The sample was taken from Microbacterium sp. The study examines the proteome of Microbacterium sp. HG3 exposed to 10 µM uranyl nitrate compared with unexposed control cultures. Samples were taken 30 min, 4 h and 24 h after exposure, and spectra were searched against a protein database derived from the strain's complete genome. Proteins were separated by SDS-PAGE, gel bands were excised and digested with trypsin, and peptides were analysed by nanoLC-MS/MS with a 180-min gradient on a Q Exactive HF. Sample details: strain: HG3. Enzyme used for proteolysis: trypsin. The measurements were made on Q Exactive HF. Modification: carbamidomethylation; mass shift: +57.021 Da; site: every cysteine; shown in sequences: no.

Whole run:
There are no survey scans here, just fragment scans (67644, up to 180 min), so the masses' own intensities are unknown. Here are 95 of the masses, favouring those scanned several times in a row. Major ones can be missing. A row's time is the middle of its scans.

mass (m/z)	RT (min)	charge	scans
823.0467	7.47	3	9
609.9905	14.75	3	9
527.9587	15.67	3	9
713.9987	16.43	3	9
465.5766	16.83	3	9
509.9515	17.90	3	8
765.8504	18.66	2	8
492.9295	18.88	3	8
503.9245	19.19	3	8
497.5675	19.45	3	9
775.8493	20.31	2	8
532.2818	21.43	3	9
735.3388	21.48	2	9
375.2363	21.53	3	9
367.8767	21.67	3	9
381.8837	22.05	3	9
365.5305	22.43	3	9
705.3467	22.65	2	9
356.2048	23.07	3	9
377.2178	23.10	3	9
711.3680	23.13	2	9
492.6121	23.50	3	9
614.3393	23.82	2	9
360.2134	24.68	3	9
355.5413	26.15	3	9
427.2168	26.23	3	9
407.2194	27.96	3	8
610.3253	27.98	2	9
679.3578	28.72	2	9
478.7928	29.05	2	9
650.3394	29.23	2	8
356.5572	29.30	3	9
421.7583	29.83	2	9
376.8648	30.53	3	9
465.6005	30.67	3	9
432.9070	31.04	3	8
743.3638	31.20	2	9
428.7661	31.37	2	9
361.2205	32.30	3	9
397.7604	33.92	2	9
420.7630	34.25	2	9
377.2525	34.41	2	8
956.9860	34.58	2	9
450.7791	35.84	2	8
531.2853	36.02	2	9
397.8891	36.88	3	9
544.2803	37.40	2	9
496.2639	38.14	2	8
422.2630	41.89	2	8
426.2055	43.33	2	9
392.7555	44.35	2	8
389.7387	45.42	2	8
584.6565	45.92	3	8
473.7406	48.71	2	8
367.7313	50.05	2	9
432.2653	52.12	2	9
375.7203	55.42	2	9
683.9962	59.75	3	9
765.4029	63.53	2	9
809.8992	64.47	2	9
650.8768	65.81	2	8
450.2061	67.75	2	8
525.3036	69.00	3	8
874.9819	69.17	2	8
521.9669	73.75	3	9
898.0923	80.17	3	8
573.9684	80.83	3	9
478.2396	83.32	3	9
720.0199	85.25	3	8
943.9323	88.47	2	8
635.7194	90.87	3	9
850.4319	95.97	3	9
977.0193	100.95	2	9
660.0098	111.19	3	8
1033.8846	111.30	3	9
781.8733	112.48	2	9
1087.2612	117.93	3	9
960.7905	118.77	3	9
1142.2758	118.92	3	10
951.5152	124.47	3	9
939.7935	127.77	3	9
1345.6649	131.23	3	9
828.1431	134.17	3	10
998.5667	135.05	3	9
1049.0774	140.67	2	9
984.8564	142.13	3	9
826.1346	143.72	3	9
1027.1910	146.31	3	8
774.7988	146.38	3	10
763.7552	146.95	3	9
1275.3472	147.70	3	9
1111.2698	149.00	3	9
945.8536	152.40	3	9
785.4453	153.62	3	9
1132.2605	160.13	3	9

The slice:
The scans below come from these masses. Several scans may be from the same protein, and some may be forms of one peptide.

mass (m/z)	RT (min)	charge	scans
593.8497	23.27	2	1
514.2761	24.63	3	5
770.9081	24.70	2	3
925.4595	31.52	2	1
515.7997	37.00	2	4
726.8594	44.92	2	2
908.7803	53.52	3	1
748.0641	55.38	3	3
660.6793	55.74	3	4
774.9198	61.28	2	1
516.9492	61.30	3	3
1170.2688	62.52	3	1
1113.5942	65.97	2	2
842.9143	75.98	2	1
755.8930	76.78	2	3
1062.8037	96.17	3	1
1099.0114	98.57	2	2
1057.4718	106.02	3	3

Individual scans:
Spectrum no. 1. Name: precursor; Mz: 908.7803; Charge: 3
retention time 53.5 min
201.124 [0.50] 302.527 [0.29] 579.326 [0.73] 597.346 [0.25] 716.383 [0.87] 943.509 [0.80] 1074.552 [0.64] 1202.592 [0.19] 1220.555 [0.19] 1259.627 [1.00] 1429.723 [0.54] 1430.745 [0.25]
Interpretation: SIEDGNDRSHAIGLGQMNLHGYLAR
Reliability: fairly high, 90%
From: Ribonucleoside-diphosphate reductase (nrdE, A0AAJ5VEI5, Microbacterium maritypicum)
Explained peaks:
m/z 579.326: y(5)
m/z 716.383: y(6)
m/z 943.509: y(8)
m/z 1074.552: y(9)
m/z 1202.592: y(10)
m/z 1259.627: y(11)
m/z 1429.723: y(13)
m/z 201.124: b(2)

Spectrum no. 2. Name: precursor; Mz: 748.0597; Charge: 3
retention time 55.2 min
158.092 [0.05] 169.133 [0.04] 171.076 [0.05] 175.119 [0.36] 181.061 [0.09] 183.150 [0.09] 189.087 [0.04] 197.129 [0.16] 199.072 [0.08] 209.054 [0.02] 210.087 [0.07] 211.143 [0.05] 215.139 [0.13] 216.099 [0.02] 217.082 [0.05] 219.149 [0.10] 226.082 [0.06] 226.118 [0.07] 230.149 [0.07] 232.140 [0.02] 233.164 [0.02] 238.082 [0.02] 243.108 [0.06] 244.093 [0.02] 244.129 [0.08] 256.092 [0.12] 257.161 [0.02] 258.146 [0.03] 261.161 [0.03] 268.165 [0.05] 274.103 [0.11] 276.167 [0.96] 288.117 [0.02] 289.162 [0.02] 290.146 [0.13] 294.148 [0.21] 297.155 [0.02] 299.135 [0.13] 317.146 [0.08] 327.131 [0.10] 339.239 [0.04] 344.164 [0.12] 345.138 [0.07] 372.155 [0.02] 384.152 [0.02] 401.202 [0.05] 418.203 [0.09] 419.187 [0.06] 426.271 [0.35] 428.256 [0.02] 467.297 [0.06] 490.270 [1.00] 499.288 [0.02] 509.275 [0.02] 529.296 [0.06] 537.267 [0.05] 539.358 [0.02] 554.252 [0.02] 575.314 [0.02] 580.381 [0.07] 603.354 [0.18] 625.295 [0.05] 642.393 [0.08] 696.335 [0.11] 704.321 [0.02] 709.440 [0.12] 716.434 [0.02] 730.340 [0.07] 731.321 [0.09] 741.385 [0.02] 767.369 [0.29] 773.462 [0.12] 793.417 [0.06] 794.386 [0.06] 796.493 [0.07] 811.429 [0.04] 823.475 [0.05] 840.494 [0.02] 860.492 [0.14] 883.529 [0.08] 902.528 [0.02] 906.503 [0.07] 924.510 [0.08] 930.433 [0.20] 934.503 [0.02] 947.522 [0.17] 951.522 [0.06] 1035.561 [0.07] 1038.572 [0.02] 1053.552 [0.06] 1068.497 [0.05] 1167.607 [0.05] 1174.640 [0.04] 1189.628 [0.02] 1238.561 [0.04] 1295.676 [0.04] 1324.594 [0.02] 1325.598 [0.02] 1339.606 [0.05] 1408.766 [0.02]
Interpretation: ESGAPIKQIENQSSGIIPVM[+15.9949]K
Reliability: fairly high, 90%
From: Ribonucleoside-diphosphate reductase (nrdE, A0AAJ5VEI5, Microbacterium maritypicum)
Explained peaks:
m/z 294.148: y(2)
m/z 490.270: y(4)
m/z 603.354: y(5)
m/z 716.434: y(6)
m/z 773.462: y(7)
m/z 860.492: y(8)
m/z 947.522: y(9)
m/z 1189.628: y(11)
m/z 217.082: b(2)
m/z 274.103: b(3)
m/z 345.138: b(4)
m/z 811.429: b(8)
m/z 924.510: b(9)
m/z 1053.552: b(10)
m/z 1167.607: b(11)
m/z 1295.676: b(12)
m/z 230.149: y(2)-CH4SO
m/z 426.271: y(4)-CH4SO
m/z 539.358: y(5)-CH4SO
m/z 796.493: y(8)-CH4SO
m/z 883.529: y(9)-CH4SO
m/z 529.296: y(10)-H2O(2+)
m/z 199.072: b(2)-H2O
m/z 256.092: b(3)-H2O
m/z 327.131: b(4)-H2O
m/z 537.267: b(6)-H2O
m/z 793.417: b(8)-H2O
m/z 906.503: b(9)-H2O
m/z 1035.561: b(10)-H2O
m/z 189.087: a(2)
m/z 317.146: a(4)
m/z 216.099: internal SGA
m/z 226.118: internal GAP
m/z 258.146: internal SGI
m/z 339.239: internal PIK
m/z 344.164: internal PVM[+15.9949]
m/z 467.297: internal PIKQ
m/z 499.288: internal KQIE
m/z 580.381: internal PIKQI

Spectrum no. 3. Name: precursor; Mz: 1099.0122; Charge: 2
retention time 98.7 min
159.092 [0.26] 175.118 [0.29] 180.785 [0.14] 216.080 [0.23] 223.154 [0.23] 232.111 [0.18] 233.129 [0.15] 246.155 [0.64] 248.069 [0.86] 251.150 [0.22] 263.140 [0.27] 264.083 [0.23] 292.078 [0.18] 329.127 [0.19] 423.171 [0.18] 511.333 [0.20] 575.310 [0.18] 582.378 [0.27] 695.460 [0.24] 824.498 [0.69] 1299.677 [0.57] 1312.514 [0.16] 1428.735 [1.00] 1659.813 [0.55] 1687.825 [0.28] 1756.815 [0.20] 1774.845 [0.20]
Interpretation: LRQLALEGTDMAECVSCML
Reliability: high, 99%
From: Ribonucleoside-diphosphate reductase (nrdE, A0AAJ5VEI5, Microbacterium maritypicum)
Explained peaks:
m/z 263.140: y(2)
m/z 423.171: y(3)
m/z 511.333: b(4)
m/z 582.378: b(5)
m/z 695.460: b(6)
m/z 824.498: b(7)
m/z 1299.677: b(12)
m/z 1428.735: b(13)
m/z 1687.825: b(15)
m/z 1774.845: b(16)
m/z 1756.815: b(16)-H2O
m/z 1659.813: a(15)
m/z 248.069: internal SC
m/z 264.083: internal CM-CO
m/z 292.078: internal CM

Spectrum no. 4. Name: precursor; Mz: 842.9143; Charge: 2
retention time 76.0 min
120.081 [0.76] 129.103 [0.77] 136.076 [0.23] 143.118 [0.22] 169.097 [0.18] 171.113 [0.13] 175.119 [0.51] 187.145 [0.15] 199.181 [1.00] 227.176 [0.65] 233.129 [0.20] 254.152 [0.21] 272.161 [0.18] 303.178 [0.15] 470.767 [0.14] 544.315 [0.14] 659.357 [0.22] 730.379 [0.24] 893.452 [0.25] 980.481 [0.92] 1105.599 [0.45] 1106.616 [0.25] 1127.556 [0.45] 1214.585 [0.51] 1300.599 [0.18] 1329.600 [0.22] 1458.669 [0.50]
Interpretation: LLEDSFSYAN[+0.9840]QLGAR
Reliability: fairly high, 90%
Runners-up: LLEDSFSYANQ[+0.9840]LGAR - very low, 5%
The site of the modification is ambiguous.
From: Ribonucleoside-diphosphate reductase (nrdE, A0AAJ5VEI5, Microbacterium maritypicum)
Explained peaks, assuming the first:
m/z 175.119: y(1)
m/z 303.178: y(3)
m/z 544.315: y(5)
m/z 659.357: y(6)
m/z 730.379: y(7)
m/z 893.452: y(8)
m/z 980.481: y(9)
m/z 1127.556: y(10)
m/z 1214.585: y(11)
m/z 1329.600: y(12)
m/z 1458.669: y(13)
m/z 227.176: b(2)
m/z 199.181: a(2)
m/z 143.118: internal LG-CO
m/z 171.113: internal LG
m/z 120.081: immonium F
m/z 136.076: immonium Y

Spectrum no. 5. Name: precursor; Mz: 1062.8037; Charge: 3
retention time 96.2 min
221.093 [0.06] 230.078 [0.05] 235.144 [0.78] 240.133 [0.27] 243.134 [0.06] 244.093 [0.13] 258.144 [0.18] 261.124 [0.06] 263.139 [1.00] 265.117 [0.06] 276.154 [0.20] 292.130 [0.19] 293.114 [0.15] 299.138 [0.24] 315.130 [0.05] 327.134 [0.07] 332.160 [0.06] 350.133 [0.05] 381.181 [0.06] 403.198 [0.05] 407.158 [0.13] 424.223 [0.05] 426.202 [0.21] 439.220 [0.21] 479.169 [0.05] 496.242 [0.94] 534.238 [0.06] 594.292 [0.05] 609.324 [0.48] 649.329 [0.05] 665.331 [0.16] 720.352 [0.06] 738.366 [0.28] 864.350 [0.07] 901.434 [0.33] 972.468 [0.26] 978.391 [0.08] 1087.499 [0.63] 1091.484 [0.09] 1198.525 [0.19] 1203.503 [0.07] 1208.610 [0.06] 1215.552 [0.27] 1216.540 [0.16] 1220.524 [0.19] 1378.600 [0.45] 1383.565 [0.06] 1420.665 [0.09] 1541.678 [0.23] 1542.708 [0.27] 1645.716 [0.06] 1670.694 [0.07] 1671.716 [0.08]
Interpretation: VYYPAAFM[+15.9949]TNDNLEYYQDAYEIGYEK
Reliability: high, 99%
From: Ribonucleoside-diphosphate reductase (nrdE, A0AAJ5VEI5, Microbacterium maritypicum)
Explained peaks:
m/z 276.154: y(2)
m/z 439.220: y(3)
m/z 496.242: y(4)
m/z 609.324: y(5)
m/z 738.366: y(6)
m/z 901.434: y(7)
m/z 972.468: y(8)
m/z 1087.499: y(9)
m/z 1215.552: y(10)
m/z 1378.600: y(11)
m/z 1541.678: y(12)
m/z 263.139: b(2)
m/z 426.202: b(3)
m/z 594.292: b(5)
m/z 665.331: b(6)
m/z 1645.716: b(14)
m/z 258.144: y(2)-H2O
m/z 720.352: y(6)-H2O
m/z 1198.525: y(10)-NH3
m/z 235.144: a(2)
m/z 221.093: internal GY
m/z 230.078: internal ND
m/z 240.133: internal PAA
m/z 243.134: internal LE
m/z 244.093: internal QD
m/z 261.124: internal YP
m/z 265.117: internal EY-CO
m/z 292.130: internal YQ
m/z 293.114: internal EY
m/z 299.138: internal YY-CO
m/z 315.130: internal QDA
m/z 327.134: internal YY
m/z 332.160: internal YPA
m/z 350.133: internal DAY
m/z 403.198: internal YPAA
m/z 407.158: internal YQD
m/z 534.238: internal PAAFM[+15.9949]

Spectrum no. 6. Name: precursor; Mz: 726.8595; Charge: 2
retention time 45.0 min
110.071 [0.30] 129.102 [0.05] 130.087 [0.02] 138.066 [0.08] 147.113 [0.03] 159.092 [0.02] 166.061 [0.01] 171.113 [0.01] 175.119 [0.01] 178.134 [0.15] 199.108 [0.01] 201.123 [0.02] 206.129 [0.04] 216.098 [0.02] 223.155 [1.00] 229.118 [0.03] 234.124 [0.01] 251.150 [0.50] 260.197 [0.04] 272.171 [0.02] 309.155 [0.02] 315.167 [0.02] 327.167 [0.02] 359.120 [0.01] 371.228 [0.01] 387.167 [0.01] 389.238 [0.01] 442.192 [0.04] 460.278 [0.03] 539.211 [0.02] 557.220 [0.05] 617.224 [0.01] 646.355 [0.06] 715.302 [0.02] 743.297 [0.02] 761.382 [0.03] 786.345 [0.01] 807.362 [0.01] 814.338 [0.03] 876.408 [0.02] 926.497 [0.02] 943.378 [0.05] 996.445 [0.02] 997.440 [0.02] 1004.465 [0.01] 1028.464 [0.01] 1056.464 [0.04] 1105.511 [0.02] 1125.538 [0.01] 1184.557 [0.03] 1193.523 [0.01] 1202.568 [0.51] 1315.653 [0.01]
Interpretation: HIPTQDDWAELK
Reliability: high, 99%
From: Ribonucleoside-diphosphate reductase (nrdE, A0AAJ5VEI5, Microbacterium maritypicum)
Explained peaks:
m/z 147.113: y(1)
m/z 260.197: y(2)
m/z 389.238: y(3)
m/z 460.278: y(4)
m/z 646.355: y(5)
m/z 761.382: y(6)
m/z 876.408: y(7)
m/z 1004.465: y(8)
m/z 1105.511: y(9)
m/z 1202.568: y(10)
m/z 1315.653: y(11)
m/z 251.150: b(2)
m/z 807.362: b(7)
m/z 1193.523: b(10)
m/z 129.102: y(1)-H2O
m/z 130.087: y(1)-NH3
m/z 371.228: y(3)-H2O
m/z 1184.557: y(10)-H2O
m/z 223.155: a(2)
m/z 171.113: internal PT-CO
m/z 199.108: internal PT
m/z 309.155: internal PTQ-H2O
m/z 327.167: internal PTQ
m/z 359.120: internal QDD
m/z 387.167: internal WAE
m/z 442.192: internal PTQD
m/z 557.220: internal PTQDD
m/z 743.297: internal PTQDDW
m/z 110.071: immonium H
m/z 159.092: immonium W

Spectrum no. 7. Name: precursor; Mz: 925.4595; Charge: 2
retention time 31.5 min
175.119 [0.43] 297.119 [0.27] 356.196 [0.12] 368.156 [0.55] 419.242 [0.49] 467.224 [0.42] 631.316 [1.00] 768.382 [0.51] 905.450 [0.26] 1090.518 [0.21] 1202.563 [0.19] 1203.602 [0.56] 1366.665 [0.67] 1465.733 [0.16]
Interpretation: QGAGAVYLNAHHPDIMR
Reliability: high, 99%
From: Ribonucleoside-diphosphate reductase (nrdE, A0AAJ5VEI5, Microbacterium maritypicum)
Explained peaks:
m/z 175.119: y(1)
m/z 419.242: y(3)
m/z 631.316: y(5)
m/z 768.382: y(6)
m/z 1090.518: y(9)
m/z 1203.602: y(10)
m/z 1366.665: y(11)
m/z 1465.733: y(12)
m/z 297.119: b(4)-NH3
m/z 368.156: b(5)-NH3
m/z 467.224: b(6)-NH3
m/z 1202.563: b(12)-NH3

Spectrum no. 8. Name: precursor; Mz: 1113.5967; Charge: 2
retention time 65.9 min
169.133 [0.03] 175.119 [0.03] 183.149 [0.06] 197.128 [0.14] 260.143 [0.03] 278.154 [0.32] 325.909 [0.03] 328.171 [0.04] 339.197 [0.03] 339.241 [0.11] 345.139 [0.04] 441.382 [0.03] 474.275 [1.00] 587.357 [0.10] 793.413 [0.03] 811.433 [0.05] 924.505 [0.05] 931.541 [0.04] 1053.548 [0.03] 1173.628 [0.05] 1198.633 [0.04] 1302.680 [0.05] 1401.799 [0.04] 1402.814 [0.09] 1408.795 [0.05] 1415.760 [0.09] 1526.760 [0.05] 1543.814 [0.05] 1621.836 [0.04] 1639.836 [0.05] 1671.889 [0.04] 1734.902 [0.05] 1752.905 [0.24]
Relative to scan 2, this peptide measures about 15.98 Da lighter. The peaks in common include scan 2's b(4), b(8), b(9) and b(10). Shifted by that mass: that scan's y(9) to 931.541, y(11) to 1173.628.
Interpretation: ESGAPIKQIENQSSGIIPVMK
Reliability: high, 99%
From: Ribonucleoside-diphosphate reductase (nrdE, A0AAJ5VEI5, Microbacterium maritypicum)
Explained peaks:
m/z 278.154: y(2)
m/z 474.275: y(4)
m/z 587.357: y(5)
m/z 931.541: y(9)
m/z 1173.628: y(11)
m/z 1302.680: y(12)
m/z 1415.760: y(13)
m/z 1543.814: y(14)
m/z 1671.889: y(15)
m/z 345.139: b(4)
m/z 811.433: b(8)
m/z 924.505: b(9)
m/z 1053.548: b(10)
m/z 1526.760: b(15)
m/z 1639.836: b(16)
m/z 1752.905: b(17)
m/z 260.143: y(2)-H2O
m/z 793.413: b(8)-H2O
m/z 1621.836: b(16)-H2O
m/z 1734.902: b(17)-H2O
m/z 169.133: internal PV-CO
m/z 197.128: internal PV
m/z 328.171: internal PVM
m/z 339.241: internal PIK

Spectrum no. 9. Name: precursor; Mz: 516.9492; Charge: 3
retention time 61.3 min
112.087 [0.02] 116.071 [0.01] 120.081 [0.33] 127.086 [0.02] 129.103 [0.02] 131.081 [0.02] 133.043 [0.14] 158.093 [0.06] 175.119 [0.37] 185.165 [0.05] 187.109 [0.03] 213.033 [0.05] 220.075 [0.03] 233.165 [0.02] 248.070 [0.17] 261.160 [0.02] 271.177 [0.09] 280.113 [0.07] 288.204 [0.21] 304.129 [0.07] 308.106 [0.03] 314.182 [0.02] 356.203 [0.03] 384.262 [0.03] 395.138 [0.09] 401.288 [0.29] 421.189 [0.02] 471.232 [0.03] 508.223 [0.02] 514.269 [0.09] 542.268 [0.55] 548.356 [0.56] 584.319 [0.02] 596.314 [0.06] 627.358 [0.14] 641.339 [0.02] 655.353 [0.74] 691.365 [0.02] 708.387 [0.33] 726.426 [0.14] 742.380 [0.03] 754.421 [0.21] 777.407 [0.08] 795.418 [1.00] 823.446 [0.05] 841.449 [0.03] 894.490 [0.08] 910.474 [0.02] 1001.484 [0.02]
Interpretation: AQRGELVSCFLLR
Reliability: high, 99%
From: Ribonucleoside-diphosphate reductase (nrdE, A0AAJ5VEI5, Microbacterium maritypicum)
Explained peaks:
m/z 175.119: y(1)
m/z 288.204: y(2)
m/z 401.288: y(3)
m/z 548.356: y(4)
m/z 708.387: y(5)
m/z 795.418: y(6)
m/z 894.490: y(7)
m/z 356.203: b(3)
m/z 542.268: b(5)
m/z 655.353: b(6)
m/z 754.421: b(7)
m/z 841.449: b(8)
m/z 1001.484: b(9)
m/z 158.093: y(1)-NH3
m/z 271.177: y(2)-NH3
m/z 384.262: y(3)-NH3
m/z 691.365: y(5)-NH3
m/z 777.407: y(6)-H2O
m/z 823.446: b(8)-H2O
m/z 627.358: a(6)
m/z 726.426: a(7)
m/z 187.109: internal VS
m/z 220.075: internal SC-CO
m/z 233.165: internal FL-CO
m/z 248.070: internal SC
m/z 261.160: internal FL
m/z 280.113: internal CF-CO
m/z 308.106: internal CF
m/z 395.138: internal SCF
m/z 421.189: internal CFL
m/z 471.232: internal QRGE
m/z 508.223: internal SCFL
m/z 112.087: immonium R-NH3
m/z 120.081: immonium F
m/z 133.043: immonium C(cam)

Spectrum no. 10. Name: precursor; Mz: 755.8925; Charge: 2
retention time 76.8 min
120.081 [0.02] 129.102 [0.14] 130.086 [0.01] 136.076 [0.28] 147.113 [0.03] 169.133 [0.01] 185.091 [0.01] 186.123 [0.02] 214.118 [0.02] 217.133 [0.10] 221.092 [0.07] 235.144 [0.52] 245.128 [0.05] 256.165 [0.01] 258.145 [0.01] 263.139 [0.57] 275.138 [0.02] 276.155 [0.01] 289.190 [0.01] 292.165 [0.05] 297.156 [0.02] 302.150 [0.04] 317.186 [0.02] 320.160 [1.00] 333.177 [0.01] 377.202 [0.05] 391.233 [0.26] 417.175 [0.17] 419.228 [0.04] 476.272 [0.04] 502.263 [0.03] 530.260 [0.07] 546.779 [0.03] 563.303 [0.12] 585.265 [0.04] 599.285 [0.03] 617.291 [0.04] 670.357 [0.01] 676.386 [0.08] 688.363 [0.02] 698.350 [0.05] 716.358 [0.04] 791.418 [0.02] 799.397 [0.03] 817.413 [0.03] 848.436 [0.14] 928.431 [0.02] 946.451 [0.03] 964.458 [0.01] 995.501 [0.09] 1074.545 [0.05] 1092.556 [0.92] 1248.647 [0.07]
Interpretation: VYGVPFGDISVTEK
Reliability: high, 99%
From: Ribonucleoside-diphosphate reductase (nrdE, A0AAJ5VEI5, Microbacterium maritypicum)
Explained peaks:
m/z 147.113: y(1)
m/z 276.155: y(2)
m/z 377.202: y(3)
m/z 476.272: y(4)
m/z 563.303: y(5)
m/z 676.386: y(6)
m/z 791.418: y(7)
m/z 848.436: y(8)
m/z 995.501: y(9)
m/z 1092.556: y(10)
m/z 546.779: y(10)(2+)
m/z 1248.647: y(12)
m/z 263.139: b(2)
m/z 320.160: b(3)
m/z 419.228: b(4)
m/z 129.102: y(1)-H2O
m/z 130.086: y(1)-NH3
m/z 258.145: y(2)-H2O
m/z 1074.545: y(10)-H2O
m/z 245.128: b(2)-H2O
m/z 302.150: b(3)-H2O
m/z 235.144: a(2)
m/z 292.165: a(3)
m/z 391.233: a(4)
m/z 221.092: internal YG
m/z 417.175: internal PFGD
m/z 530.260: internal PFGDI
m/z 617.291: internal PFGDIS
m/z 120.081: immonium F
m/z 136.076: immonium Y

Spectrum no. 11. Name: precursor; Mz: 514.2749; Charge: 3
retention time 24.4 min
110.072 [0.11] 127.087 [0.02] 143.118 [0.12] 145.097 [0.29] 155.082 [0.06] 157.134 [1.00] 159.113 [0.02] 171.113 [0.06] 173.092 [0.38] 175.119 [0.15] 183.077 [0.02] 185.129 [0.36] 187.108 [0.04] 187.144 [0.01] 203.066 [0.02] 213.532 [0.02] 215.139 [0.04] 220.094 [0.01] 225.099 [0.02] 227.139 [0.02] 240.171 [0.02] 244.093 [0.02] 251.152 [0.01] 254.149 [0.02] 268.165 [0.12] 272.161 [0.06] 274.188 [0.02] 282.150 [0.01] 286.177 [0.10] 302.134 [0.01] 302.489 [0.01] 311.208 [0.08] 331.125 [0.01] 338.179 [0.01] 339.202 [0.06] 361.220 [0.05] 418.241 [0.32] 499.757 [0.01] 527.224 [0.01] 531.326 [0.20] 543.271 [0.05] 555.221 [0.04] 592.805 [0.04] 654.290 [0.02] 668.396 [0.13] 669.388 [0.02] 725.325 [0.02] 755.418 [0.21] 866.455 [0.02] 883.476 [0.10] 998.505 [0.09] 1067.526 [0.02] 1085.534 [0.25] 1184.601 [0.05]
Interpretation: ALTAVSDQSHIGSVR
Reliability: high, 99%
From: Ribonucleoside-diphosphate reductase (nrdE, A0AAJ5VEI5, Microbacterium maritypicum)
Explained peaks:
m/z 175.119: y(1)
m/z 274.188: y(2)
m/z 361.220: y(3)
m/z 418.241: y(4)
m/z 531.326: y(5)
m/z 755.418: y(7)
m/z 883.476: y(8)
m/z 998.505: y(9)
m/z 499.757: y(9)(2+)
m/z 1085.534: y(10)
m/z 543.271: y(10)(2+)
m/z 1184.601: y(11)
m/z 592.805: y(11)(2+)
m/z 185.129: b(2)
m/z 286.177: b(3)
m/z 866.455: y(8)-NH3
m/z 1067.526: y(10)-H2O
m/z 268.165: b(3)-H2O
m/z 339.202: b(4)-H2O
m/z 157.134: a(2)
m/z 143.118: internal AV-CO
m/z 145.097: internal TA-CO
m/z 155.082: internal TA-H2O
m/z 159.113: internal VS-CO
m/z 171.113: internal AV
m/z 173.092: internal TA
m/z 187.108: internal VS
m/z 187.144: internal LT-CO
m/z 203.066: internal SD
m/z 215.139: internal LT
m/z 225.099: internal SH
m/z 244.093: internal DQ
m/z 251.152: internal HI
m/z 254.149: internal TAV-H2O
m/z 272.161: internal TAV
m/z 302.134: internal VSD
m/z 331.125: internal SDQ
m/z 110.072: immonium H

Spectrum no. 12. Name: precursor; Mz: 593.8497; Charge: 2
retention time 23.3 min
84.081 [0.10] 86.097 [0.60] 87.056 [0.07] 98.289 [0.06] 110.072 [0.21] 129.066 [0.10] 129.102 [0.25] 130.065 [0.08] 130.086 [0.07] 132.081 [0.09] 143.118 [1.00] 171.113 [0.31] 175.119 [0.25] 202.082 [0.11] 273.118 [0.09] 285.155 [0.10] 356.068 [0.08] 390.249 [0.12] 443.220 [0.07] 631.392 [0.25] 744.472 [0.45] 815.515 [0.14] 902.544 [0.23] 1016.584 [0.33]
Interpretation: GINSALQLSKR
Reliability: high, 99%
From: Ribonucleoside-diphosphate reductase (nrdE, A0AAJ5VEI5, Microbacterium maritypicum)
Explained peaks:
m/z 175.119: y(1)
m/z 390.249: y(3)
m/z 631.392: y(5)
m/z 744.472: y(6)
m/z 815.515: y(7)
m/z 902.544: y(8)
m/z 1016.584: y(9)
m/z 171.113: b(2)
m/z 285.155: b(3)
m/z 443.220: b(5)
m/z 143.118: a(2)
m/z 202.082: internal NS
m/z 273.118: internal NSA
m/z 84.081: immonium K-NH3
m/z 86.097: immonium L/I
m/z 87.056: immonium N

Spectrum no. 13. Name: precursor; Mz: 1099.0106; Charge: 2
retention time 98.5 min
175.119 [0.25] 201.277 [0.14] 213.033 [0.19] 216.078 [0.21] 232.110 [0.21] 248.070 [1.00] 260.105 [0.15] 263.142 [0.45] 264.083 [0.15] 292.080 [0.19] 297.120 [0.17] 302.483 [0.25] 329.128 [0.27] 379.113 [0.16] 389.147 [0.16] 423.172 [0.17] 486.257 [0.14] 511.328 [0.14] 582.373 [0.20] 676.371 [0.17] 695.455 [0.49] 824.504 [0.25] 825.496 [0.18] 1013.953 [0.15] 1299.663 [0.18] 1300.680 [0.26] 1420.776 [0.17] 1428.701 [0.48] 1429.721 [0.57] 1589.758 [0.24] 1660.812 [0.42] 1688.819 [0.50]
The same precursor as scan 3 and at about the same time. Shared peaks include that scan's b(4), b(5), b(6), b(7), b(12), y(2) and y(3).
Interpretation: LRQLALEGTDMAECVSCML
Reliability: fairly high, 90%
From: Ribonucleoside-diphosphate reductase (nrdE, A0AAJ5VEI5, Microbacterium maritypicum)
Explained peaks:
m/z 263.142: y(2)
m/z 423.172: y(3)
m/z 511.328: b(4)
m/z 582.373: b(5)
m/z 695.455: b(6)
m/z 824.504: b(7)
m/z 1299.663: b(12)
m/z 1428.701: b(13)
m/z 389.147: internal ECV

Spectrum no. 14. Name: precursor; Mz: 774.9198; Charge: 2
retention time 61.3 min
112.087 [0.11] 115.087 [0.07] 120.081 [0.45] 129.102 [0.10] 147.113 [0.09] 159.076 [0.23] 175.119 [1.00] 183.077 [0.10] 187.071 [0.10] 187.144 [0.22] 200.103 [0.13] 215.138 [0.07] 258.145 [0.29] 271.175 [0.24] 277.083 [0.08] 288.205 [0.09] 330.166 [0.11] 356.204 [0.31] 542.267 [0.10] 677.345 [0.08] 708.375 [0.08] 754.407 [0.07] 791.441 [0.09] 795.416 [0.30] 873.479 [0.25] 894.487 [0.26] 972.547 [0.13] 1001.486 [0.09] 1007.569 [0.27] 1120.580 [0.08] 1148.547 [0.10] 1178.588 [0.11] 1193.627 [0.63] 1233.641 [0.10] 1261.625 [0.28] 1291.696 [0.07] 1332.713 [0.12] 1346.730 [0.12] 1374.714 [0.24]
Same neutral mass as scan 9, in a different charge state and at about the same time. The peaks in common include that scan's b(5), b(7), b(9), y(1), y(2), y(5), y(6) and y(7).
Interpretation: AQRGELVSCFLLR
Reliability: high, 99%
From: Ribonucleoside-diphosphate reductase (nrdE, A0AAJ5VEI5, Microbacterium maritypicum)
Explained peaks:
m/z 175.119: y(1)
m/z 288.205: y(2)
m/z 708.375: y(5)
m/z 795.416: y(6)
m/z 894.487: y(7)
m/z 1007.569: y(8)
m/z 1193.627: y(10)
m/z 200.103: b(2)
m/z 356.204: b(3)
m/z 542.267: b(5)
m/z 754.407: b(7)
m/z 1001.486: b(9)
m/z 1148.547: b(10)
m/z 1261.625: b(11)
m/z 1374.714: b(12)
m/z 271.175: y(2)-NH3
m/z 1332.713: y(11)-NH3
m/z 183.077: b(2)-NH3
m/z 1233.641: a(11)
m/z 1346.730: a(12)
m/z 159.076: internal GE-CO
m/z 187.071: internal GE
m/z 112.087: immonium R-NH3
m/z 120.081: immonium F

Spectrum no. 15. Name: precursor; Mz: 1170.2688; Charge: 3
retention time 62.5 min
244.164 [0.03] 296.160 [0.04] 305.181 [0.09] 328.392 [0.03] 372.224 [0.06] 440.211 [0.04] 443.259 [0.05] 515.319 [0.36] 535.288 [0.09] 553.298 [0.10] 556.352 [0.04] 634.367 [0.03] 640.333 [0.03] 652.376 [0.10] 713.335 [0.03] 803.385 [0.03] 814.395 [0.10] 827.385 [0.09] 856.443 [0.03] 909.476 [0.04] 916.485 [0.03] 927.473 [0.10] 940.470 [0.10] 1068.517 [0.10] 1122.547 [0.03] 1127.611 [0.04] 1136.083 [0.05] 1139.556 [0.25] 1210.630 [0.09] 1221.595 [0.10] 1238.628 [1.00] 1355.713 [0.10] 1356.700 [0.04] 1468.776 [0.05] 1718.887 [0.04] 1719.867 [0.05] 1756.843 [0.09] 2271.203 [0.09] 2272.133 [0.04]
Interpretation: HGIYNQNLQAVPPTGSISYINNSTSSIHPIASK
Reliability: fairly high, 90%
From: Ribonucleoside-diphosphate reductase (nrdE, A0AAJ5VEI5, Microbacterium maritypicum)
Explained peaks:
m/z 305.181: y(3)
m/z 515.319: y(5)
m/z 652.376: y(6)
m/z 1127.611: y(11)
m/z 1355.713: y(13)
m/z 1468.776: y(14)
m/z 1718.887: y(16)
m/z 916.485: y(17)(2+)
m/z 2271.203: y(22)
m/z 1136.083: y(22)(2+)
m/z 713.335: b(6)
m/z 827.385: b(7)
m/z 940.470: b(8)
m/z 1068.517: b(9)
m/z 1139.556: b(10)
m/z 1238.628: b(11)
m/z 634.367: y(6)-H2O
m/z 1122.547: b(10)-NH3
m/z 1221.595: b(11)-NH3
m/z 1210.630: a(11)
m/z 296.160: internal PPT
m/z 440.211: internal PPTGS
m/z 553.298: internal PPTGSI

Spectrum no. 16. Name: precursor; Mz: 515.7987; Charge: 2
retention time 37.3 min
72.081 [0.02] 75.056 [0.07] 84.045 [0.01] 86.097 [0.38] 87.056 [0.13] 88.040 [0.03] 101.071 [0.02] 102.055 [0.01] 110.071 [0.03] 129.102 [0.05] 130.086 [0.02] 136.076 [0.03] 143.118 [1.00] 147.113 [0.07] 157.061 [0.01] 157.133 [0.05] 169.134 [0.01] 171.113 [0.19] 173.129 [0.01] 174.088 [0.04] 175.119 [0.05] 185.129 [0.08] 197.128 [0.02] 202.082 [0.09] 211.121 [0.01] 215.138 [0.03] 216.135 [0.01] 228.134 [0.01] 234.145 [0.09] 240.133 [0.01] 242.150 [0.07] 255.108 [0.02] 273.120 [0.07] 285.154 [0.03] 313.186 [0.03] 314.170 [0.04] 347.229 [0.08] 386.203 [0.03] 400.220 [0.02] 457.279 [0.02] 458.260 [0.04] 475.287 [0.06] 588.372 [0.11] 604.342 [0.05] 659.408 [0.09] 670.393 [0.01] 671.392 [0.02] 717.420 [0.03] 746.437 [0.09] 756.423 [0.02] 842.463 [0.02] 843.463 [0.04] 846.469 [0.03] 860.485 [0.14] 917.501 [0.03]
Relative to scan 12, this peptide measures about 156.10 Da lighter. Recurring here: scan 12's b(2) and b(3). Moved by the same mass: that scan's y(3) to 234.145 (y(2) here), y(5) to 475.287 (y(4) here), y(6) to 588.372 (y(5) here), y(7) to 659.408 (y(6) here), y(8) to 746.437 (y(7) here).
Interpretation: GINSALQLSK
Reliability: high, 99%
From: Ribonucleoside-diphosphate reductase (nrdE, A0AAJ5VEI5, Microbacterium maritypicum)
Explained peaks:
m/z 147.113: y(1)
m/z 234.145: y(2)
m/z 347.229: y(3)
m/z 475.287: y(4)
m/z 588.372: y(5)
m/z 659.408: y(6)
m/z 746.437: y(7)
m/z 860.485: y(8)
m/z 171.113: b(2)
m/z 285.154: b(3)
m/z 129.102: y(1)-H2O
m/z 130.086: y(1)-NH3
m/z 216.135: y(2)-H2O
m/z 457.279: y(4)-H2O
m/z 458.260: y(4)-NH3
m/z 843.463: y(8)-NH3
m/z 143.118: a(2)
m/z 157.133: internal AL-CO
m/z 174.088: internal NS-CO
m/z 185.129: internal AL
m/z 202.082: internal NS
m/z 228.134: internal IN
m/z 242.150: internal LQ
m/z 255.108: internal NSA-H2O
m/z 273.120: internal NSA
m/z 313.186: internal ALQ
m/z 386.203: internal INSA
m/z 400.220: internal SALQ
m/z 84.045: immonium Q-NH3
m/z 86.097: immonium L/I
m/z 87.056: immonium N
m/z 101.071: immonium Q

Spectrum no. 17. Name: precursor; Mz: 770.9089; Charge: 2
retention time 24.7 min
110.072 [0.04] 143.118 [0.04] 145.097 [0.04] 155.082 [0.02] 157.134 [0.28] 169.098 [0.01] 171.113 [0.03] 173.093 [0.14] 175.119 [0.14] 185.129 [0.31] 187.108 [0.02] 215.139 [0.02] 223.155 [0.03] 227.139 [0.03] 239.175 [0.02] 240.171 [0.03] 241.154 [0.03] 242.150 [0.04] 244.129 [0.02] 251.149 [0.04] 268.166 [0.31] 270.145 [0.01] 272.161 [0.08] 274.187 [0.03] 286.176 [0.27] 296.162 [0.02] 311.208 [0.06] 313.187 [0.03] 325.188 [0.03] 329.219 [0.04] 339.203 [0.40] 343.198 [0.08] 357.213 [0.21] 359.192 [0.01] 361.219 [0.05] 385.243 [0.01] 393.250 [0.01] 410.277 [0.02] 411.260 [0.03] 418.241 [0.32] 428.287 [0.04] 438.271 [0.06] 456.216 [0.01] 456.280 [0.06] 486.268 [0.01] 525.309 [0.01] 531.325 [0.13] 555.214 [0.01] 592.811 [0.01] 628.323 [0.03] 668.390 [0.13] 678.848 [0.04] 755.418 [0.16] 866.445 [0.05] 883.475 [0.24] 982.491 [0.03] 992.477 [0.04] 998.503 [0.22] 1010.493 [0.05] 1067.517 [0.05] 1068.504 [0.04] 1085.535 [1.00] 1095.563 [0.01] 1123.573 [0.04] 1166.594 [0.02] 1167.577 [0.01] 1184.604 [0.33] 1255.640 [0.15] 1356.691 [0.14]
Same neutral mass as scan 11, at another charge and at about the same time. Recurring here: that scan's y(4), y(5), y(7), y(8), y(9), y(10), y(11) and y(11)(2+).
Interpretation: ALTAVSDQSHIGSVR
Reliability: high, 99%
From: Ribonucleoside-diphosphate reductase (nrdE, A0AAJ5VEI5, Microbacterium maritypicum)
Explained peaks:
m/z 175.119: y(1)
m/z 274.187: y(2)
m/z 361.219: y(3)
m/z 418.241: y(4)
m/z 531.325: y(5)
m/z 668.390: y(6)
m/z 755.418: y(7)
m/z 883.475: y(8)
m/z 998.503: y(9)
m/z 1085.535: y(10)
m/z 1184.604: y(11)
m/z 592.811: y(11)(2+)
m/z 1255.640: y(12)
m/z 628.323: y(12)(2+)
m/z 1356.691: y(13)
m/z 678.848: y(13)(2+)
m/z 185.129: b(2)
m/z 286.176: b(3)
m/z 357.213: b(4)
m/z 456.280: b(5)
m/z 1010.493: b(10)
m/z 1123.573: b(11)
m/z 866.445: y(8)-NH3
m/z 1067.517: y(10)-H2O
m/z 1068.504: y(10)-NH3
m/z 1166.594: y(11)-H2O
m/z 1167.577: y(11)-NH3
m/z 268.166: b(3)-H2O
m/z 339.203: b(4)-H2O
m/z 438.271: b(5)-H2O
m/z 525.309: b(6)-H2O
m/z 992.477: b(10)-H2O
m/z 157.134: a(2)
m/z 329.219: a(4)
m/z 428.287: a(5)
m/z 982.491: a(10)
m/z 143.118: internal AV-CO
m/z 145.097: internal TA-CO
m/z 155.082: internal TA-H2O
m/z 169.098: internal VS-H2O
m/z 171.113: internal AV
m/z 173.093: internal TA
m/z 187.108: internal VS
m/z 215.139: internal LT
m/z 223.155: internal HI-CO
m/z 244.129: internal GSV
m/z 251.149: internal HI
m/z 272.161: internal TAV
m/z 359.192: internal TAVS
m/z 385.243: internal LTAV
m/z 110.072: immonium H

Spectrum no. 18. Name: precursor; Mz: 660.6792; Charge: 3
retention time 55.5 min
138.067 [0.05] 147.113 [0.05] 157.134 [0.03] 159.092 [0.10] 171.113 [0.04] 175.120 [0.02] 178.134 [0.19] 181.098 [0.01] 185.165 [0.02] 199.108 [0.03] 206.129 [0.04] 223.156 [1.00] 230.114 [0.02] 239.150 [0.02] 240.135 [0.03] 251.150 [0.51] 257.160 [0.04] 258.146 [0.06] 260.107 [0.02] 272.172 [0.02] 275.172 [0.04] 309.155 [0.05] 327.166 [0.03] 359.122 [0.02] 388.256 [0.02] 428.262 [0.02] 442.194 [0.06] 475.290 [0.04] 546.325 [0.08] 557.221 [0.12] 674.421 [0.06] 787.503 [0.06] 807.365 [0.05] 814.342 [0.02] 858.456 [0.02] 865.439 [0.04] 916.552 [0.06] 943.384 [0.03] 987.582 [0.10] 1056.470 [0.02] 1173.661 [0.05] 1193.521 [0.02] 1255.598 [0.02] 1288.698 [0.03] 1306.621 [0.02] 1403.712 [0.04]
Compared with scan 6, the neutral mass is about 527.31 Da heavier. The peaks in common include that scan's b(2), b(7), b(10) and y(1). Moved by the same mass: that scan's y(2) to 787.503 (y(7) here), y(3) to 916.552 (y(8) here), y(4) to 987.582 (y(9) here), y(5) to 1173.661 (y(10) here), y(6) to 1288.698 (y(11) here).
Interpretation: HIPTQDDWAELKASIQK
Reliability: high, 99%
From: Ribonucleoside-diphosphate reductase (nrdE, A0AAJ5VEI5, Microbacterium maritypicum)
Explained peaks:
m/z 147.113: y(1)
m/z 275.172: y(2)
m/z 388.256: y(3)
m/z 475.290: y(4)
m/z 546.325: y(5)
m/z 674.421: y(6)
m/z 787.503: y(7)
m/z 916.552: y(8)
m/z 987.582: y(9)
m/z 1173.661: y(10)
m/z 1288.698: y(11)
m/z 1403.712: y(12)
m/z 865.439: y(15)(2+)
m/z 251.150: b(2)
m/z 807.365: b(7)
m/z 1193.521: b(10)
m/z 1306.621: b(11)
m/z 257.160: y(2)-H2O
m/z 258.146: y(2)-NH3
m/z 223.156: a(2)
m/z 171.113: internal PT-CO
m/z 181.098: internal PT-H2O
m/z 199.108: internal PT
m/z 230.114: internal TQ
m/z 309.155: internal PTQ-H2O
m/z 327.166: internal PTQ
m/z 359.122: internal QDD
m/z 442.194: internal PTQD
m/z 557.221: internal PTQDD
m/z 159.092: immonium W

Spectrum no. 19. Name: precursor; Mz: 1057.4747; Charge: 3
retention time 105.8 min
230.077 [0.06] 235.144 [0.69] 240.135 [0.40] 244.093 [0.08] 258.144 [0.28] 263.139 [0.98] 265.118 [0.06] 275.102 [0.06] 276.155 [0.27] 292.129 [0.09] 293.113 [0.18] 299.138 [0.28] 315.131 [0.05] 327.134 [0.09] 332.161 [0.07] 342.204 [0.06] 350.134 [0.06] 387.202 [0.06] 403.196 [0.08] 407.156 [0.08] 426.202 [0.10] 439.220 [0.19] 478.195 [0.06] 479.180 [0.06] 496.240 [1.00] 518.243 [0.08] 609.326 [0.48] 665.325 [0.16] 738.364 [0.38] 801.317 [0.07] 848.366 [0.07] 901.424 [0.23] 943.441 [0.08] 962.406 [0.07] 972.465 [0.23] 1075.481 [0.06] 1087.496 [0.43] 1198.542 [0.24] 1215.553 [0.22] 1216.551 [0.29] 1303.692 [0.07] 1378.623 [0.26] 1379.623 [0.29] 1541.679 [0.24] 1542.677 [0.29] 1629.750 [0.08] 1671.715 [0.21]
Relative to scan 5, the neutral mass is about 15.99 Da lighter. Shared peaks include that scan's y(5), y(6), y(7), y(8), y(9), y(10), y(11) and y(12).
Interpretation: VYYPAAFMTNDNLEYYQDAYEIGYEK
Reliability: high, 99%
From: Ribonucleoside-diphosphate reductase (nrdE, A0AAJ5VEI5, Microbacterium maritypicum)
Explained peaks:
m/z 276.155: y(2)
m/z 439.220: y(3)
m/z 496.240: y(4)
m/z 609.326: y(5)
m/z 738.364: y(6)
m/z 901.424: y(7)
m/z 972.465: y(8)
m/z 1087.496: y(9)
m/z 1215.553: y(10)
m/z 1378.623: y(11)
m/z 1541.679: y(12)
m/z 263.139: b(2)
m/z 426.202: b(3)
m/z 665.325: b(6)
m/z 943.441: b(8)
m/z 258.144: y(2)-H2O
m/z 1198.542: y(10)-NH3
m/z 235.144: a(2)
m/z 230.077: internal ND
m/z 240.135: internal PAA
m/z 244.093: internal QD
m/z 265.118: internal EY-CO
m/z 275.102: internal EY-H2O
m/z 292.129: internal YQ
m/z 293.113: internal EY
m/z 299.138: internal YY-CO
m/z 315.131: internal QDA
m/z 327.134: internal YY
m/z 332.161: internal YPA
m/z 350.134: internal DAY
m/z 387.202: internal PAAF
m/z 403.196: internal YPAA
m/z 407.156: internal YQD
m/z 478.195: internal YQDA
m/z 479.180: internal DAYE
m/z 518.243: internal PAAFM
m/z 1216.551: y(10)+i
m/z 1379.623: y(11)+i
m/z 1542.677: y(12)+i

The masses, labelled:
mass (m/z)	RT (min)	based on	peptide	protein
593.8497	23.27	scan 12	GINSALQLSKR	nrdE
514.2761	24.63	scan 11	ALTAVSDQSHIGSVR	nrdE
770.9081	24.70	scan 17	ALTAVSDQSHIGSVR	nrdE
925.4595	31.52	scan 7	QGAGAVYLNAHHPDIMR	nrdE
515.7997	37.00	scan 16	GINSALQLSK	nrdE
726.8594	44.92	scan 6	HIPTQDDWAELK	nrdE
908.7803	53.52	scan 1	SIEDGNDRSHAIGLGQMNLHGYLAR	nrdE
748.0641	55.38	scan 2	ESGAPIKQIENQSSGIIPVM[+15.9949]K	nrdE
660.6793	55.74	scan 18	HIPTQDDWAELKASIQK	nrdE
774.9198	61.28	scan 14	AQRGELVSCFLLR	nrdE
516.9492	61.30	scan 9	AQRGELVSCFLLR	nrdE
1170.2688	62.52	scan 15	HGIYNQNLQAVPPTGSISYINNSTSSIHPIASK	nrdE
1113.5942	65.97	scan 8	ESGAPIKQIENQSSGIIPVMK	nrdE
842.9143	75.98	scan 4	LLEDSFSYAN[+0.9840]QLGAR (site uncertain)	nrdE
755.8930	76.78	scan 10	VYGVPFGDISVTEK	nrdE
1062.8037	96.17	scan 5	VYYPAAFM[+15.9949]TNDNLEYYQDAYEIGYEK	nrdE
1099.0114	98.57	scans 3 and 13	LRQLALEGTDMAECVSCML	nrdE
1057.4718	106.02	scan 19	VYYPAAFMTNDNLEYYQDAYEIGYEK	nrdE

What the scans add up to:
- Scans 1, 2, 3, 4, 5, 6, 7, 8, 9, 10, 11, 12, 13, 14, 15, 16, 17, 18 and 19: 14 peptides of Ribonucleoside-diphosphate reductase (nrdE, A0AAJ5VEI5, Microbacterium maritypicum). These scans cover residues 172-184, 195-205, 218-270, 319-332, 443-482, 559-608, 620-645 and 696-714 of its 714 residues.